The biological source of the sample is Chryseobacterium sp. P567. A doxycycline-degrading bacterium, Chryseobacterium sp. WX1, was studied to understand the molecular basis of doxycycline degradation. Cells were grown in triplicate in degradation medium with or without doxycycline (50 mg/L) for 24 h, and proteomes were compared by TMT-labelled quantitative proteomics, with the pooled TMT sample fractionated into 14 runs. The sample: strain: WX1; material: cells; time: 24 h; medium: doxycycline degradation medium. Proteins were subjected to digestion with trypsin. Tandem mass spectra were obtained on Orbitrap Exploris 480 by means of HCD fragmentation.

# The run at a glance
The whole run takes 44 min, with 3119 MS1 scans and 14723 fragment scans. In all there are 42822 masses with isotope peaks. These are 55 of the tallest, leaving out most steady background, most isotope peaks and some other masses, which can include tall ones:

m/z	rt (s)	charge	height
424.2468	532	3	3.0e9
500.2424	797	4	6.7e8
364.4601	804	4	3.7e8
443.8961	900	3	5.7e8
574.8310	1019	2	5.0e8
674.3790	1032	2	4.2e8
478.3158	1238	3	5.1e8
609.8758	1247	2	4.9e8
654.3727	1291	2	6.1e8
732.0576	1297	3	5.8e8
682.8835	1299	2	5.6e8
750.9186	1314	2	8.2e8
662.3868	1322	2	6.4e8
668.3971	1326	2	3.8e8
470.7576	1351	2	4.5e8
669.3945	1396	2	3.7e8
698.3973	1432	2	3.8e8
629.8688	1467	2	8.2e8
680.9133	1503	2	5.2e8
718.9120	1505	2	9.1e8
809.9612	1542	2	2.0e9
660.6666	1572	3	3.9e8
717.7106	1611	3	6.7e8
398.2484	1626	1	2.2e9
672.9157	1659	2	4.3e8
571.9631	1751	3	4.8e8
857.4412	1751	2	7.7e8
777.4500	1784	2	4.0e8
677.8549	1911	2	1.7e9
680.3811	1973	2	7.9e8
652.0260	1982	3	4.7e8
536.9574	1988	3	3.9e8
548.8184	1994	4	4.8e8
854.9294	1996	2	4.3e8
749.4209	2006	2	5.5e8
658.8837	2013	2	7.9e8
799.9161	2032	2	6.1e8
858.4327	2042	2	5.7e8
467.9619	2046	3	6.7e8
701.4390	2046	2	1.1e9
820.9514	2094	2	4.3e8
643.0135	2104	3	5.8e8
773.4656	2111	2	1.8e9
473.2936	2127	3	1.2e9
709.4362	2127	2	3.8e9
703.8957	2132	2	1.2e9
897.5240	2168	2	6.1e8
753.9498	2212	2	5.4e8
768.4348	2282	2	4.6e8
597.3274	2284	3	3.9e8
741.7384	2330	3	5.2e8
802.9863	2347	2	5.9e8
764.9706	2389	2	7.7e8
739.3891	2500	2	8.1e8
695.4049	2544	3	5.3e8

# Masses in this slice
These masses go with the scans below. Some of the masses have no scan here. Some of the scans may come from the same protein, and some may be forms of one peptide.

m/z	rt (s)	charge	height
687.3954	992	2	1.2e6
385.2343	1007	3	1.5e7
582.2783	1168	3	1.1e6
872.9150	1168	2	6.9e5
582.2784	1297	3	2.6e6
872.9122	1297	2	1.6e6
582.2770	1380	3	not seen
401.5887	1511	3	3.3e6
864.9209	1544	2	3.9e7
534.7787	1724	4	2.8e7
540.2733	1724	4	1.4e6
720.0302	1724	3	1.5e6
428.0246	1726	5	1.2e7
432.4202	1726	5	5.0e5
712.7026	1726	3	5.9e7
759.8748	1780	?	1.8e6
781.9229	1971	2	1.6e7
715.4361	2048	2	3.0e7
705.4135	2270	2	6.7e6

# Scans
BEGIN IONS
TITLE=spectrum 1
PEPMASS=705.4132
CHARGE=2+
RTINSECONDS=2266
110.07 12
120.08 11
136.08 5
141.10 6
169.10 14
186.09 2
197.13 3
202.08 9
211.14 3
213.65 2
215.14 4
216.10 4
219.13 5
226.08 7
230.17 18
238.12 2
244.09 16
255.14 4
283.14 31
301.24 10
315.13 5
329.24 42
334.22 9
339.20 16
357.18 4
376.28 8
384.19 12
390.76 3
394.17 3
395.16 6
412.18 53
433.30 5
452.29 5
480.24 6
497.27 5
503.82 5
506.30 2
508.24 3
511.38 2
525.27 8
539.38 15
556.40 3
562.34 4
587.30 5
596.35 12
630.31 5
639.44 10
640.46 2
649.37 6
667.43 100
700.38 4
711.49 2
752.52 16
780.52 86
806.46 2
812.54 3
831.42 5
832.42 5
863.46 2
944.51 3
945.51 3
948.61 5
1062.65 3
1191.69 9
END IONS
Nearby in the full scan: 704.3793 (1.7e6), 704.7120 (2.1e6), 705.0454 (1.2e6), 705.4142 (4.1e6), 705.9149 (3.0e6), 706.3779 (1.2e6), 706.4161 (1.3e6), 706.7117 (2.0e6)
Proposed sequence: (+229.16)-VPLQIPANEIS
Assignment confidence: secure, 99%
From: GTP cyclohydrolase-2 (ribA, A0A411DSF4, Chryseobacterium indologenes)
Peaks accounted for: [(219.13, "y2"), (630.31, "y6"), (329.24, "b1"), (539.38, "b3"), (667.43, "b4"), (780.52, "b5"), (948.61, "b7"), (1062.65, "b8"), (1191.69, "b9"), (301.24, "a1"), (511.38, "a3"), (639.44, "a4"), (752.52, "a5"), (141.10, "internal-PA-CO"), (169.10, "internal-PA"), (186.09, "internal-AN"), (211.14, "internal-PL"), (216.10, "internal-NE-CO"), (226.08, "internal-NE-H2O"), (244.09, "internal-NE"), (283.14, "internal-PAN"), (315.13, "internal-ANE"), (339.20, "internal-PLQ"), (357.18, "internal-NEI"), (412.18, "internal-PANE"), (452.29, "internal-PLQI"), (525.27, "internal-PANEI"), (230.17, "tag ion")]

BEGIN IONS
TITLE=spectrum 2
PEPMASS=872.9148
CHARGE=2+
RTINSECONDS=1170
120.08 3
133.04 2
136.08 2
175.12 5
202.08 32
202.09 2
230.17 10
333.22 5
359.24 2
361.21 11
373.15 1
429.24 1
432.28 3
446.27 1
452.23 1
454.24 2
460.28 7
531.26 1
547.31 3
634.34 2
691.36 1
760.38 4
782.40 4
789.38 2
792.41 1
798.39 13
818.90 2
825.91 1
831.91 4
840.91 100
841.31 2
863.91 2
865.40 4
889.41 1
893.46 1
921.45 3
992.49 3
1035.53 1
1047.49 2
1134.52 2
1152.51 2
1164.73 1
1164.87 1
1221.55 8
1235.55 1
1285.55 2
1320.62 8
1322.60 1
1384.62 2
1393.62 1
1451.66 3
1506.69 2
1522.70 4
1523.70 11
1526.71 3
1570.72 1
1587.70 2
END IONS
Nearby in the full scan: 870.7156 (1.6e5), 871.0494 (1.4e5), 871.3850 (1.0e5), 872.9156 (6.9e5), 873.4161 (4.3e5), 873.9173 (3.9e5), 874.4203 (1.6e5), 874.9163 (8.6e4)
Proposed sequence: (+229.16)-MVSSGTEAC(+57.02)M(+15.99)SAIR
Assignment confidence: secure, 99%
From: Glutamate-1-semialdehyde 2,1-aminomutase (hemL, A0AAD1DVB4, Chryseobacterium indologenes)
Peaks accounted for: [(175.12, "y1"), (359.24, "y3"), (446.27, "y4"), (1285.55, "y12"), (1384.62, "y13"), (361.21, "b1"), (460.28, "b2"), (547.31, "b3"), (634.34, "b4"), (691.36, "b5"), (792.41, "b6"), (921.45, "b7"), (992.49, "b8"), (1152.51, "b9"), (1570.72, "b13"), (429.24, "y4-NH3"), (760.38, "y7-CH4SO"), (889.41, "y8-CH4SO"), (1047.49, "y10-CH4SO"), (1221.55, "y12-CH4SO"), (1320.62, "y13-CH4SO"), (1134.52, "b9-H2O"), (1235.55, "b10-CH4SO"), (1322.60, "b11-CH4SO"), (333.22, "a1"), (432.28, "a2"), (893.46, "a7"), (840.91, "parent-CH4SO++"), (863.91, "parent-H2O++"), (133.04, "imm C(cam)"), (230.17, "tag ion")]

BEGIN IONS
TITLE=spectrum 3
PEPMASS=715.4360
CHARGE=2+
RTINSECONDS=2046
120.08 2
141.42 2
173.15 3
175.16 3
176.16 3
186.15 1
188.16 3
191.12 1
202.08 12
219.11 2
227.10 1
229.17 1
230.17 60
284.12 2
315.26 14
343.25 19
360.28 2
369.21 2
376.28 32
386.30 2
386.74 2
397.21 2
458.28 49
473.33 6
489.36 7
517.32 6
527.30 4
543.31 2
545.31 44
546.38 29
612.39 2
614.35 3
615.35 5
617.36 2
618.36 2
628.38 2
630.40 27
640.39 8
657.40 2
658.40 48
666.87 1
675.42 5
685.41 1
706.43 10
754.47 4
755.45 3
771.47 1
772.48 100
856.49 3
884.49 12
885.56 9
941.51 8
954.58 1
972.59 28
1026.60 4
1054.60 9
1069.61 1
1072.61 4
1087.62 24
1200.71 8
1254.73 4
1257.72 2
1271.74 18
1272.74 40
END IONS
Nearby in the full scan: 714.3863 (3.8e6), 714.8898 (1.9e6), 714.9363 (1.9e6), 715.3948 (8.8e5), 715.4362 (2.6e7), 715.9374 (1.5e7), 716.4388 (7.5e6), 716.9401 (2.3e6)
Proposed sequence: (+229.16)-IDSLPEGLK(+229.16)
Assignment confidence: secure, 99%
From: DNA mismatch repair protein MutL (mutL, A0A411DSD6, Chryseobacterium indologenes)
Peaks accounted for: [(376.28, "y1"), (489.36, "y2"), (546.38, "y3"), (675.42, "y4"), (772.48, "y5"), (386.74, "y5++"), (885.56, "y6"), (972.59, "y7"), (1087.62, "y8"), (343.25, "b1"), (458.28, "b2"), (545.31, "b3"), (658.40, "b4"), (755.45, "b5"), (884.49, "b6"), (941.51, "b7"), (1054.60, "b8"), (754.47, "y5-H2O"), (954.58, "y7-H2O"), (1069.61, "y8-H2O"), (527.30, "b3-H2O"), (640.39, "b4-H2O"), (315.26, "a1"), (517.32, "a3"), (630.40, "a4"), (856.49, "a6"), (1026.60, "a8"), (706.43, "parent-H2O++"), (227.10, "internal-PE"), (284.12, "internal-PEG"), (397.21, "internal-LPEG"), (230.17, "tag ion")]

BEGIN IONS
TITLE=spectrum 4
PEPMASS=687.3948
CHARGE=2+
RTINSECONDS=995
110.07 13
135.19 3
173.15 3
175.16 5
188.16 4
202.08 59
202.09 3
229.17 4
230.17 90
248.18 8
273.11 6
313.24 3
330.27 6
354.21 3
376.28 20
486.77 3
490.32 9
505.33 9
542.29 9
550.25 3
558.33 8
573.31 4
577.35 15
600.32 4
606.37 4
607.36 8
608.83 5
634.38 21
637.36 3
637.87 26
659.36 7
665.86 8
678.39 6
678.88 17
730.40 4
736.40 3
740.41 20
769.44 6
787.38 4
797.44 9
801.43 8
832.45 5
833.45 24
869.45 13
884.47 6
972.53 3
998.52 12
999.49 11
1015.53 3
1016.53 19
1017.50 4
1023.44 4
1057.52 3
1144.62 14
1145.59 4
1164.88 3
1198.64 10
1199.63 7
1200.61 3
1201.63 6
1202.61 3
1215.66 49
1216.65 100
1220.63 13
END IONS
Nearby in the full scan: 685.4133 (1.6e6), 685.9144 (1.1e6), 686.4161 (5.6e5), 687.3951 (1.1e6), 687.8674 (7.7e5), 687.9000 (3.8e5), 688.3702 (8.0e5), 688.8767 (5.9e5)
Proposed sequence: K(+229.16)FEYSNK(+229.16)
Assignment confidence: uncertain, 50%
Could also be: (+229.16)-KFEYSNK(+229.16), uncertain, 40%
From: Glutamate-1-semialdehyde 2,1-aminomutase (hemL, A0AAD1DVB4, Chryseobacterium indologenes)
Fragments explained for the leading candidate: [(376.28, "y1"), (490.32, "y2"), (577.35, "y3"), (740.41, "y4"), (869.45, "y5"), (1016.53, "y6"), (505.33, "b2"), (634.38, "b3"), (797.44, "b4"), (884.47, "b5"), (998.52, "b6"), (999.49, "y6-NH3"), (330.27, "a1"), (769.44, "a4"), (678.39, "parent-H2O++"), (678.88, "parent-NH3++"), (230.17, "tag ion")]

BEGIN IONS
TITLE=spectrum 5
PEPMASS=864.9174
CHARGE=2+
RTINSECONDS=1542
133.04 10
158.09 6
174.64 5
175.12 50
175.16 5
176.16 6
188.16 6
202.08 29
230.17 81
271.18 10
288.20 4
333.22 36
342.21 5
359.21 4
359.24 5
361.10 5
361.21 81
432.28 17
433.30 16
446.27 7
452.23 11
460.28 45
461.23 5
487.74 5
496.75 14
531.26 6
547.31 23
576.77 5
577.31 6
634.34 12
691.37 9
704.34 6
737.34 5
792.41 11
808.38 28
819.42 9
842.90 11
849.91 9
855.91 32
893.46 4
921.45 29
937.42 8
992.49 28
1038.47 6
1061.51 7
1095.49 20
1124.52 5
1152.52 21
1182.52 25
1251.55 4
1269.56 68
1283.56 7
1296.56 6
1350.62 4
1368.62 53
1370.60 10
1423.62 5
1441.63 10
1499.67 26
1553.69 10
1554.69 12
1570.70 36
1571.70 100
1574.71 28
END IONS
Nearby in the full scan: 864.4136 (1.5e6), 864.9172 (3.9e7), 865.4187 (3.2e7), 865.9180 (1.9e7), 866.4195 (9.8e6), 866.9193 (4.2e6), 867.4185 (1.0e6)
Relative to scan 2, this peptide measures about 15.99 Da lighter. The peaks in common include that scan's b5, b6, b7, b8, b9, y1, y3 and y4. Moved by the same mass: scan 2's y12 to 1269.56, y13 to 1368.62.
Proposed sequence: (+229.16)-MVSSGTEAC(+57.02)MSAIR
Assignment confidence: secure, 99%
From: Glutamate-1-semialdehyde 2,1-aminomutase (hemL, A0AAD1DVB4, Chryseobacterium indologenes)
Peaks accounted for: [(175.12, "y1"), (288.20, "y2"), (359.24, "y3"), (446.27, "y4"), (577.31, "y5"), (737.34, "y6"), (808.38, "y7"), (937.42, "y8"), (1038.47, "y9"), (1095.49, "y10"), (1182.52, "y11"), (1269.56, "y12"), (1368.62, "y13"), (361.21, "b1"), (460.28, "b2"), (547.31, "b3"), (634.34, "b4"), (691.37, "b5"), (792.41, "b6"), (921.45, "b7"), (992.49, "b8"), (1152.52, "b9"), (1283.56, "b10"), (1370.60, "b11"), (1441.63, "b12"), (158.09, "y1-NH3"), (271.18, "y2-NH3"), (342.21, "y3-NH3"), (1251.55, "y12-H2O"), (1350.62, "y13-H2O"), (1423.62, "b12-H2O"), (333.22, "a1"), (432.28, "a2"), (893.46, "a7"), (1124.52, "a9"), (855.91, "parent-H2O++"), (133.04, "imm C(cam)"), (230.17, "tag ion")]

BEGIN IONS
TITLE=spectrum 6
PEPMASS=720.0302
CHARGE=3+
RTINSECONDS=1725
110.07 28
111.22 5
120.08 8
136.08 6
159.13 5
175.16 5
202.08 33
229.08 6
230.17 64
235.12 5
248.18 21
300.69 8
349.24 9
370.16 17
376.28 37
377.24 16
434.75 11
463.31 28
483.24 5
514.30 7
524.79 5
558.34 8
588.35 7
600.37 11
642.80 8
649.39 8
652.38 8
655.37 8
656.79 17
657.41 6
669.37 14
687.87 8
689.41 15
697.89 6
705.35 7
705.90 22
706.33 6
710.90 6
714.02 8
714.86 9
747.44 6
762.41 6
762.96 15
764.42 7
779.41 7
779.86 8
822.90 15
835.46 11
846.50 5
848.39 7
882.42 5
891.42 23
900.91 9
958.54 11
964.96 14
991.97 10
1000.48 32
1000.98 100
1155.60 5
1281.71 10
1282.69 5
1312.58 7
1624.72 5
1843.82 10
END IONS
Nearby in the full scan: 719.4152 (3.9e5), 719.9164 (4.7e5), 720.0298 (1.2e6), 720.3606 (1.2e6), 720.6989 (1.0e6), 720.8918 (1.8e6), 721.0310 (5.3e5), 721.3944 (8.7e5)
Proposed sequence: (+229.16)-FHSEC(+57.02)ITGEVFHSK(+229.16), carrying a sodium ion in place of a proton (+21.982 Da) at an undetermined site
Assignment confidence: probable, 90%
From: GTP cyclohydrolase-2 (ribA, A0A411DSF4, Chryseobacterium indologenes)
Peaks accounted for: [(376.28, "y1"), (463.31, "y2"), (600.37, "y3"), (300.69, "y3++"), (747.44, "y4"), (846.50, "y5"), (1155.60, "y8"), (714.86, "y10++"), (822.90, "y12++"), (891.42, "y13++"), (377.24, "b1"), (514.30, "b2"), (1312.58, "b9"), (656.79, "b9++"), (706.33, "b10++"), (779.86, "b11++"), (848.39, "b12++"), (882.42, "y13-H2O++"), (349.24, "a1"), (714.02, "parent-H2O+++"), (110.07, "imm H"), (120.08, "imm F"), (230.17, "tag ion")]

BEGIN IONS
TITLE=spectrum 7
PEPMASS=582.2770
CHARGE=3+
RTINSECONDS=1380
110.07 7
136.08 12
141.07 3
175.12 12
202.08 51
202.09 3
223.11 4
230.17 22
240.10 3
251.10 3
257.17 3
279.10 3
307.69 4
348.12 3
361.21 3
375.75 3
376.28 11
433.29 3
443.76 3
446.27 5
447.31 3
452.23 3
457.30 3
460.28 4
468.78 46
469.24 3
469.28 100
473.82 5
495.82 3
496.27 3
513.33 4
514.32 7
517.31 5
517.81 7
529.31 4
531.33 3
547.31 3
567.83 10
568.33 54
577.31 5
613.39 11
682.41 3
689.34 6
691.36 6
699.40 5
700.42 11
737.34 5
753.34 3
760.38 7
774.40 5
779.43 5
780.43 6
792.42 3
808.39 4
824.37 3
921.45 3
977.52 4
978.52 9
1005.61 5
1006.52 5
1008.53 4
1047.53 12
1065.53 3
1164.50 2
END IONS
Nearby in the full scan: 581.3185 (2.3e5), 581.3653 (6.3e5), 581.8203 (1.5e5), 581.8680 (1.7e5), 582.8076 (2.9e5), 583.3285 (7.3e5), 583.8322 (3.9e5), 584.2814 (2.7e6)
Same neutral mass as scan 2, at another charge, but 4 min later. Shared peaks include scan 2's b1, b2, b3, b5, b6, b7, y1 and y4.
Proposed sequence: (+229.16)-MVSSGTEAC(+57.02)M(+15.99)SAIR
Assignment confidence: probable, 90%
From: Glutamate-1-semialdehyde 2,1-aminomutase (hemL, A0AAD1DVB4, Chryseobacterium indologenes)
Peaks accounted for: [(175.12, "y1"), (446.27, "y4"), (753.34, "y6"), (824.37, "y7"), (361.21, "b1"), (460.28, "b2"), (547.31, "b3"), (691.36, "b5"), (792.42, "b6"), (921.45, "b7"), (529.31, "y5-CH4SO"), (689.34, "y6-CH4SO"), (760.38, "y7-CH4SO"), (774.40, "b6-H2O"), (230.17, "tag ion")]

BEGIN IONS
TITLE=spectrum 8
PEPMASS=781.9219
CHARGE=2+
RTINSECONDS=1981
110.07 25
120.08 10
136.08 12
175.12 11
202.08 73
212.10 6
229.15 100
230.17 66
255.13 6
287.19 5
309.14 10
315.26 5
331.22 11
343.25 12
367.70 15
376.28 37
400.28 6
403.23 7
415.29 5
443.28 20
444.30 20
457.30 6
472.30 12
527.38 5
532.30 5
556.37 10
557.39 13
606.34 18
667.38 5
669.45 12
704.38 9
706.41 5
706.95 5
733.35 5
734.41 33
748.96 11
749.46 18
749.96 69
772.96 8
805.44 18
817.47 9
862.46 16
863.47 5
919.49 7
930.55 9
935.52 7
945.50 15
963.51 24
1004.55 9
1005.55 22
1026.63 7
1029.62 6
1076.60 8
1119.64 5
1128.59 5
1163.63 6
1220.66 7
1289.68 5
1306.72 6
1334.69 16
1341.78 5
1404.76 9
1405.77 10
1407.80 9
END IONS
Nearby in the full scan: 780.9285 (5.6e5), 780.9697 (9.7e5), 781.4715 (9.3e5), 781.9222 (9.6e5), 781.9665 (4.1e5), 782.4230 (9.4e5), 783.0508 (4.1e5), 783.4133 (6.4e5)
Proposed sequence: (+229.16)-GGVYQAGTLSGNPL
Assignment confidence: secure, 99%
From: Glutamate-1-semialdehyde 2,1-aminomutase (hemL, A0AAD1DVB4, Chryseobacterium indologenes)
Peaks accounted for: [(229.15, "y2"), (287.19, "b1"), (443.28, "b3"), (606.34, "b4"), (734.41, "b5"), (805.44, "b6"), (862.46, "b7"), (963.51, "b8"), (1076.60, "b9"), (1163.63, "b10"), (1220.66, "b11"), (1334.69, "b12"), (945.50, "b8-H2O"), (415.29, "a3"), (706.41, "a5"), (935.52, "a8"), (136.08, "imm Y"), (230.17, "tag ion")]

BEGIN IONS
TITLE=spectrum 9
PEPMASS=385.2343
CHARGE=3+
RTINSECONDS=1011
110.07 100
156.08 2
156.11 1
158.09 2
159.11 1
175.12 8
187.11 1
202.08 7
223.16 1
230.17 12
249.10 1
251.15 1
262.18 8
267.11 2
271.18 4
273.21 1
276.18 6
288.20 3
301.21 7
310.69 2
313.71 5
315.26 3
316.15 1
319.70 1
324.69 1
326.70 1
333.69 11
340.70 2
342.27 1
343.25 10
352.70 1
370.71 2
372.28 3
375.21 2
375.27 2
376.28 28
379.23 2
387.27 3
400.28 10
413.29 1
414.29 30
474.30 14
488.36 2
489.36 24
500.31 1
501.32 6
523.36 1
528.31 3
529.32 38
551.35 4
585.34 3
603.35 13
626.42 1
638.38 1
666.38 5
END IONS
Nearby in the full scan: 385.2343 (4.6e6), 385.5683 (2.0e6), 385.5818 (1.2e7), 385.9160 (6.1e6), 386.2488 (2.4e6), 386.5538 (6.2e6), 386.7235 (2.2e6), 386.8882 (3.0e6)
Proposed sequence: (+229.16)-IAHESVLR
Assignment confidence: secure, 99%
From: DNA mismatch repair protein MutL (mutL, A0A411DSD6, Chryseobacterium indologenes)
Peaks accounted for: [(175.12, "y1"), (288.20, "y2"), (387.27, "y3"), (474.30, "y4"), (603.35, "y5"), (370.71, "y6++"), (343.25, "b1"), (414.29, "b2"), (551.35, "b3"), (276.18, "b3++"), (340.70, "b4++"), (158.09, "y1-NH3"), (271.18, "y2-NH3"), (585.34, "y5-H2O"), (375.21, "b5-H2O++"), (315.26, "a1"), (523.36, "a3"), (379.23, "parent-H2O+++"), (159.11, "internal-SV-CO"), (187.11, "internal-SV"), (249.10, "internal-HE-H2O"), (267.11, "internal-HE"), (316.15, "internal-ESV"), (110.07, "imm H"), (230.17, "tag ion")]

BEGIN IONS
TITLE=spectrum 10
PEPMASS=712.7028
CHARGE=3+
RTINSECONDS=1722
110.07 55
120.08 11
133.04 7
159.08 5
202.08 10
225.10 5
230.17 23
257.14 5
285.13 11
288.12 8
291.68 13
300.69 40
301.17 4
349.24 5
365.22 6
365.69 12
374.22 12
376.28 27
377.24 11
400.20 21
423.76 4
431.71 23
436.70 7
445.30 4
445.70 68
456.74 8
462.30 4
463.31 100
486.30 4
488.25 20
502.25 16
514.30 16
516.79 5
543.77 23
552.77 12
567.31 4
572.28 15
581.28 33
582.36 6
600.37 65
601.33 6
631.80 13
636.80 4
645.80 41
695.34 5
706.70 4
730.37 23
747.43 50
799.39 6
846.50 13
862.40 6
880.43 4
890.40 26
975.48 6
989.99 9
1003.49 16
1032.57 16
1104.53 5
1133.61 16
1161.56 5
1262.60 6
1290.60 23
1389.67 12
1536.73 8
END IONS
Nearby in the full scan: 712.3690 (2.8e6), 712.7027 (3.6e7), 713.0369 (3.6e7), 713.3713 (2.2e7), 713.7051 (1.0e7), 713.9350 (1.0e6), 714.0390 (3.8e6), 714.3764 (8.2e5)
Against scan 6, this peptide measures about 21.98 Da lighter. The peaks in common include scan 6's b1, b2, y1, y2, y3, y3++, y4 and y5. Moved by the same mass, divided by the ion's charge: that scan's b9 to 1290.60, b9++ to 645.80, b10++ to 695.34, y8 to 1133.61, y13++ to 880.43.
Proposed sequence: (+229.16)-FHSEC(+57.02)ITGEVFHSK(+229.16)
Assignment confidence: secure, 99%
From: GTP cyclohydrolase-2 (ribA, A0A411DSF4, Chryseobacterium indologenes)
Peaks accounted for: [(376.28, "y1"), (463.31, "y2"), (600.37, "y3"), (300.69, "y3++"), (747.43, "y4"), (374.22, "y4++"), (846.50, "y5"), (423.76, "y5++"), (1032.57, "y7"), (516.79, "y7++"), (1133.61, "y8"), (567.31, "y8++"), (880.43, "y13++"), (377.24, "b1"), (514.30, "b2"), (601.33, "b3"), (301.17, "b3++"), (730.37, "b4"), (365.69, "b4++"), (890.40, "b5"), (445.70, "b5++"), (1003.49, "b6"), (502.25, "b6++"), (1104.53, "b7"), (552.77, "b7++"), (1161.56, "b8"), (581.28, "b8++"), (1290.60, "b9"), (645.80, "b9++"), (1389.67, "b10"), (695.34, "b10++"), (1536.73, "b11"), (445.30, "y2-H2O"), (582.36, "y3-H2O"), (291.68, "y3-H2O++"), (365.22, "y4-H2O++"), (436.70, "b5-H2O++"), (543.77, "b7-H2O++"), (572.28, "b8-H2O++"), (636.80, "b9-H2O++"), (349.24, "a1"), (486.30, "a2"), (862.40, "a5"), (1262.60, "a9"), (706.70, "parent-H2O+++"), (159.08, "internal-TG"), (225.10, "internal-HS"), (257.14, "internal-FH-CO"), (285.13, "internal-FH"), (288.12, "internal-TGE"), (110.07, "imm H"), (120.08, "imm F"), (133.04, "imm C(cam)"), (230.17, "tag ion")]

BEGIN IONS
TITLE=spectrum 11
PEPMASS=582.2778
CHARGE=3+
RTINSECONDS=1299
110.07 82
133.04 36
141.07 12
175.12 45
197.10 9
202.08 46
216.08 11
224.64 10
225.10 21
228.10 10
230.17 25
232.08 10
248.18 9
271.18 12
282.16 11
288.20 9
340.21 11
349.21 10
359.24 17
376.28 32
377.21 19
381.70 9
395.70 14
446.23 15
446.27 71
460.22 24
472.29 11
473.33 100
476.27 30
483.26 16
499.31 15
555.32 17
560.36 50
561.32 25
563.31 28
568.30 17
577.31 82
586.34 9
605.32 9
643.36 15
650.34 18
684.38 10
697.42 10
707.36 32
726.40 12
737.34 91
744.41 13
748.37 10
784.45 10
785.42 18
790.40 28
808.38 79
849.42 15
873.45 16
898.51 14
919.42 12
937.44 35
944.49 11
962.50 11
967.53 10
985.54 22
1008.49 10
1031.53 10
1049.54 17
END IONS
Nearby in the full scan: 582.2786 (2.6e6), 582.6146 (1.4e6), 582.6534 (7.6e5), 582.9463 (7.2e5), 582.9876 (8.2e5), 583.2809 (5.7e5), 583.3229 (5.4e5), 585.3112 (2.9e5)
Same neutral mass as scan 2, at another charge, but 2 min later. A modification may sit on another residue here, which would move the fragments between the two sites. Recurring here: that scan's y1, y3 and y4.
Proposed sequence: (+229.16)-M(+15.99)VSSGTEAC(+57.02)MSAIR
Assignment confidence: secure, 99%
From: Glutamate-1-semialdehyde 2,1-aminomutase (hemL, A0AAD1DVB4, Chryseobacterium indologenes)
Peaks accounted for: [(175.12, "y1"), (288.20, "y2"), (359.24, "y3"), (446.27, "y4"), (577.31, "y5"), (737.34, "y6"), (808.38, "y7"), (377.21, "b1"), (476.27, "b2"), (563.31, "b3"), (650.34, "b4"), (707.36, "b5"), (1008.49, "b8"), (271.18, "y2-NH3"), (919.42, "y8-H2O"), (499.31, "b3-CH4SO"), (586.34, "b4-CH4SO"), (643.36, "b5-CH4SO"), (744.41, "b6-CH4SO"), (790.40, "b6-H2O"), (873.45, "b7-CH4SO"), (944.49, "b8-CH4SO"), (349.21, "a1"), (232.08, "internal-AC(+57.02)"), (133.04, "imm C(cam)"), (230.17, "tag ion")]
Likely interfering peptide: (+229.16)-EIM(+15.99)ETLSHSPK(+229.16) (3+, m/z 582.65): y1 376.28, y2 473.33, y3 560.36, y4 697.42, b4 748.37, y5 784.45, b5 849.42, b6 962.50, b7 1049.54

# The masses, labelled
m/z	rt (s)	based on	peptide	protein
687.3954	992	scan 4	K(+229.16)FEYSNK(+229.16) (site uncertain)	hemL
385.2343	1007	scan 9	(+229.16)-IAHESVLR	mutL
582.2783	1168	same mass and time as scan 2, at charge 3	(+229.16)-MVSSGTEAC(+57.02)M(+15.99)SAIR	hemL
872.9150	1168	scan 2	(+229.16)-MVSSGTEAC(+57.02)M(+15.99)SAIR	hemL
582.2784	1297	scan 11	(+229.16)-M(+15.99)VSSGTEAC(+57.02)MSAIR	hemL
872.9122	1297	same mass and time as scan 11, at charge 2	(+229.16)-M(+15.99)VSSGTEAC(+57.02)MSAIR	hemL
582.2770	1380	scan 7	(+229.16)-MVSSGTEAC(+57.02)M(+15.99)SAIR	hemL
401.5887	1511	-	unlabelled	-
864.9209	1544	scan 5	(+229.16)-MVSSGTEAC(+57.02)MSAIR	hemL
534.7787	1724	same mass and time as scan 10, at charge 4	(+229.16)-FHSEC(+57.02)ITGEVFHSK(+229.16)	ribA
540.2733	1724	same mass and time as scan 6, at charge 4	(+229.16)-FHSEC(+57.02)ITGEVFHSK(+229.16) with a sodium ion in place of a proton (+21.982 Da) (unlocalised)	ribA
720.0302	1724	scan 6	(+229.16)-FHSEC(+57.02)ITGEVFHSK(+229.16) with a sodium ion in place of a proton (+21.982 Da) (unlocalised)	ribA
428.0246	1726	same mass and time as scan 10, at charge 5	(+229.16)-FHSEC(+57.02)ITGEVFHSK(+229.16)	ribA
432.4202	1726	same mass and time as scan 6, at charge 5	(+229.16)-FHSEC(+57.02)ITGEVFHSK(+229.16) with a sodium ion in place of a proton (+21.982 Da) (unlocalised)	ribA
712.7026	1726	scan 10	(+229.16)-FHSEC(+57.02)ITGEVFHSK(+229.16)	ribA
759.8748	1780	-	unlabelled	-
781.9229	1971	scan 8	(+229.16)-GGVYQAGTLSGNPL	hemL
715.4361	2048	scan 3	(+229.16)-IDSLPEGLK(+229.16)	mutL
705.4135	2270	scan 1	(+229.16)-VPLQIPANEIS	ribA

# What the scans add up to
- Scans 1, 6 and 10: 2 peptides of GTP cyclohydrolase-2 (ribA, A0A411DSF4, Chryseobacterium indologenes). These scans cover residues 50-63 and 168-178 of its 198 residues.
- Scans 2, 4, 5, 7, 8 and 11: 3 peptides of Glutamate-1-semialdehyde 2,1-aminomutase (hemL, A0AAD1DVB4, Chryseobacterium indologenes). These scans cover residues 113-126, 292-305 and 423-429 of its 429 residues.
- Scans 3 and 9: 2 peptides of DNA mismatch repair protein MutL (mutL, A0A411DSD6, Chryseobacterium indologenes). These scans cover residues 499-515 of its 598 residues.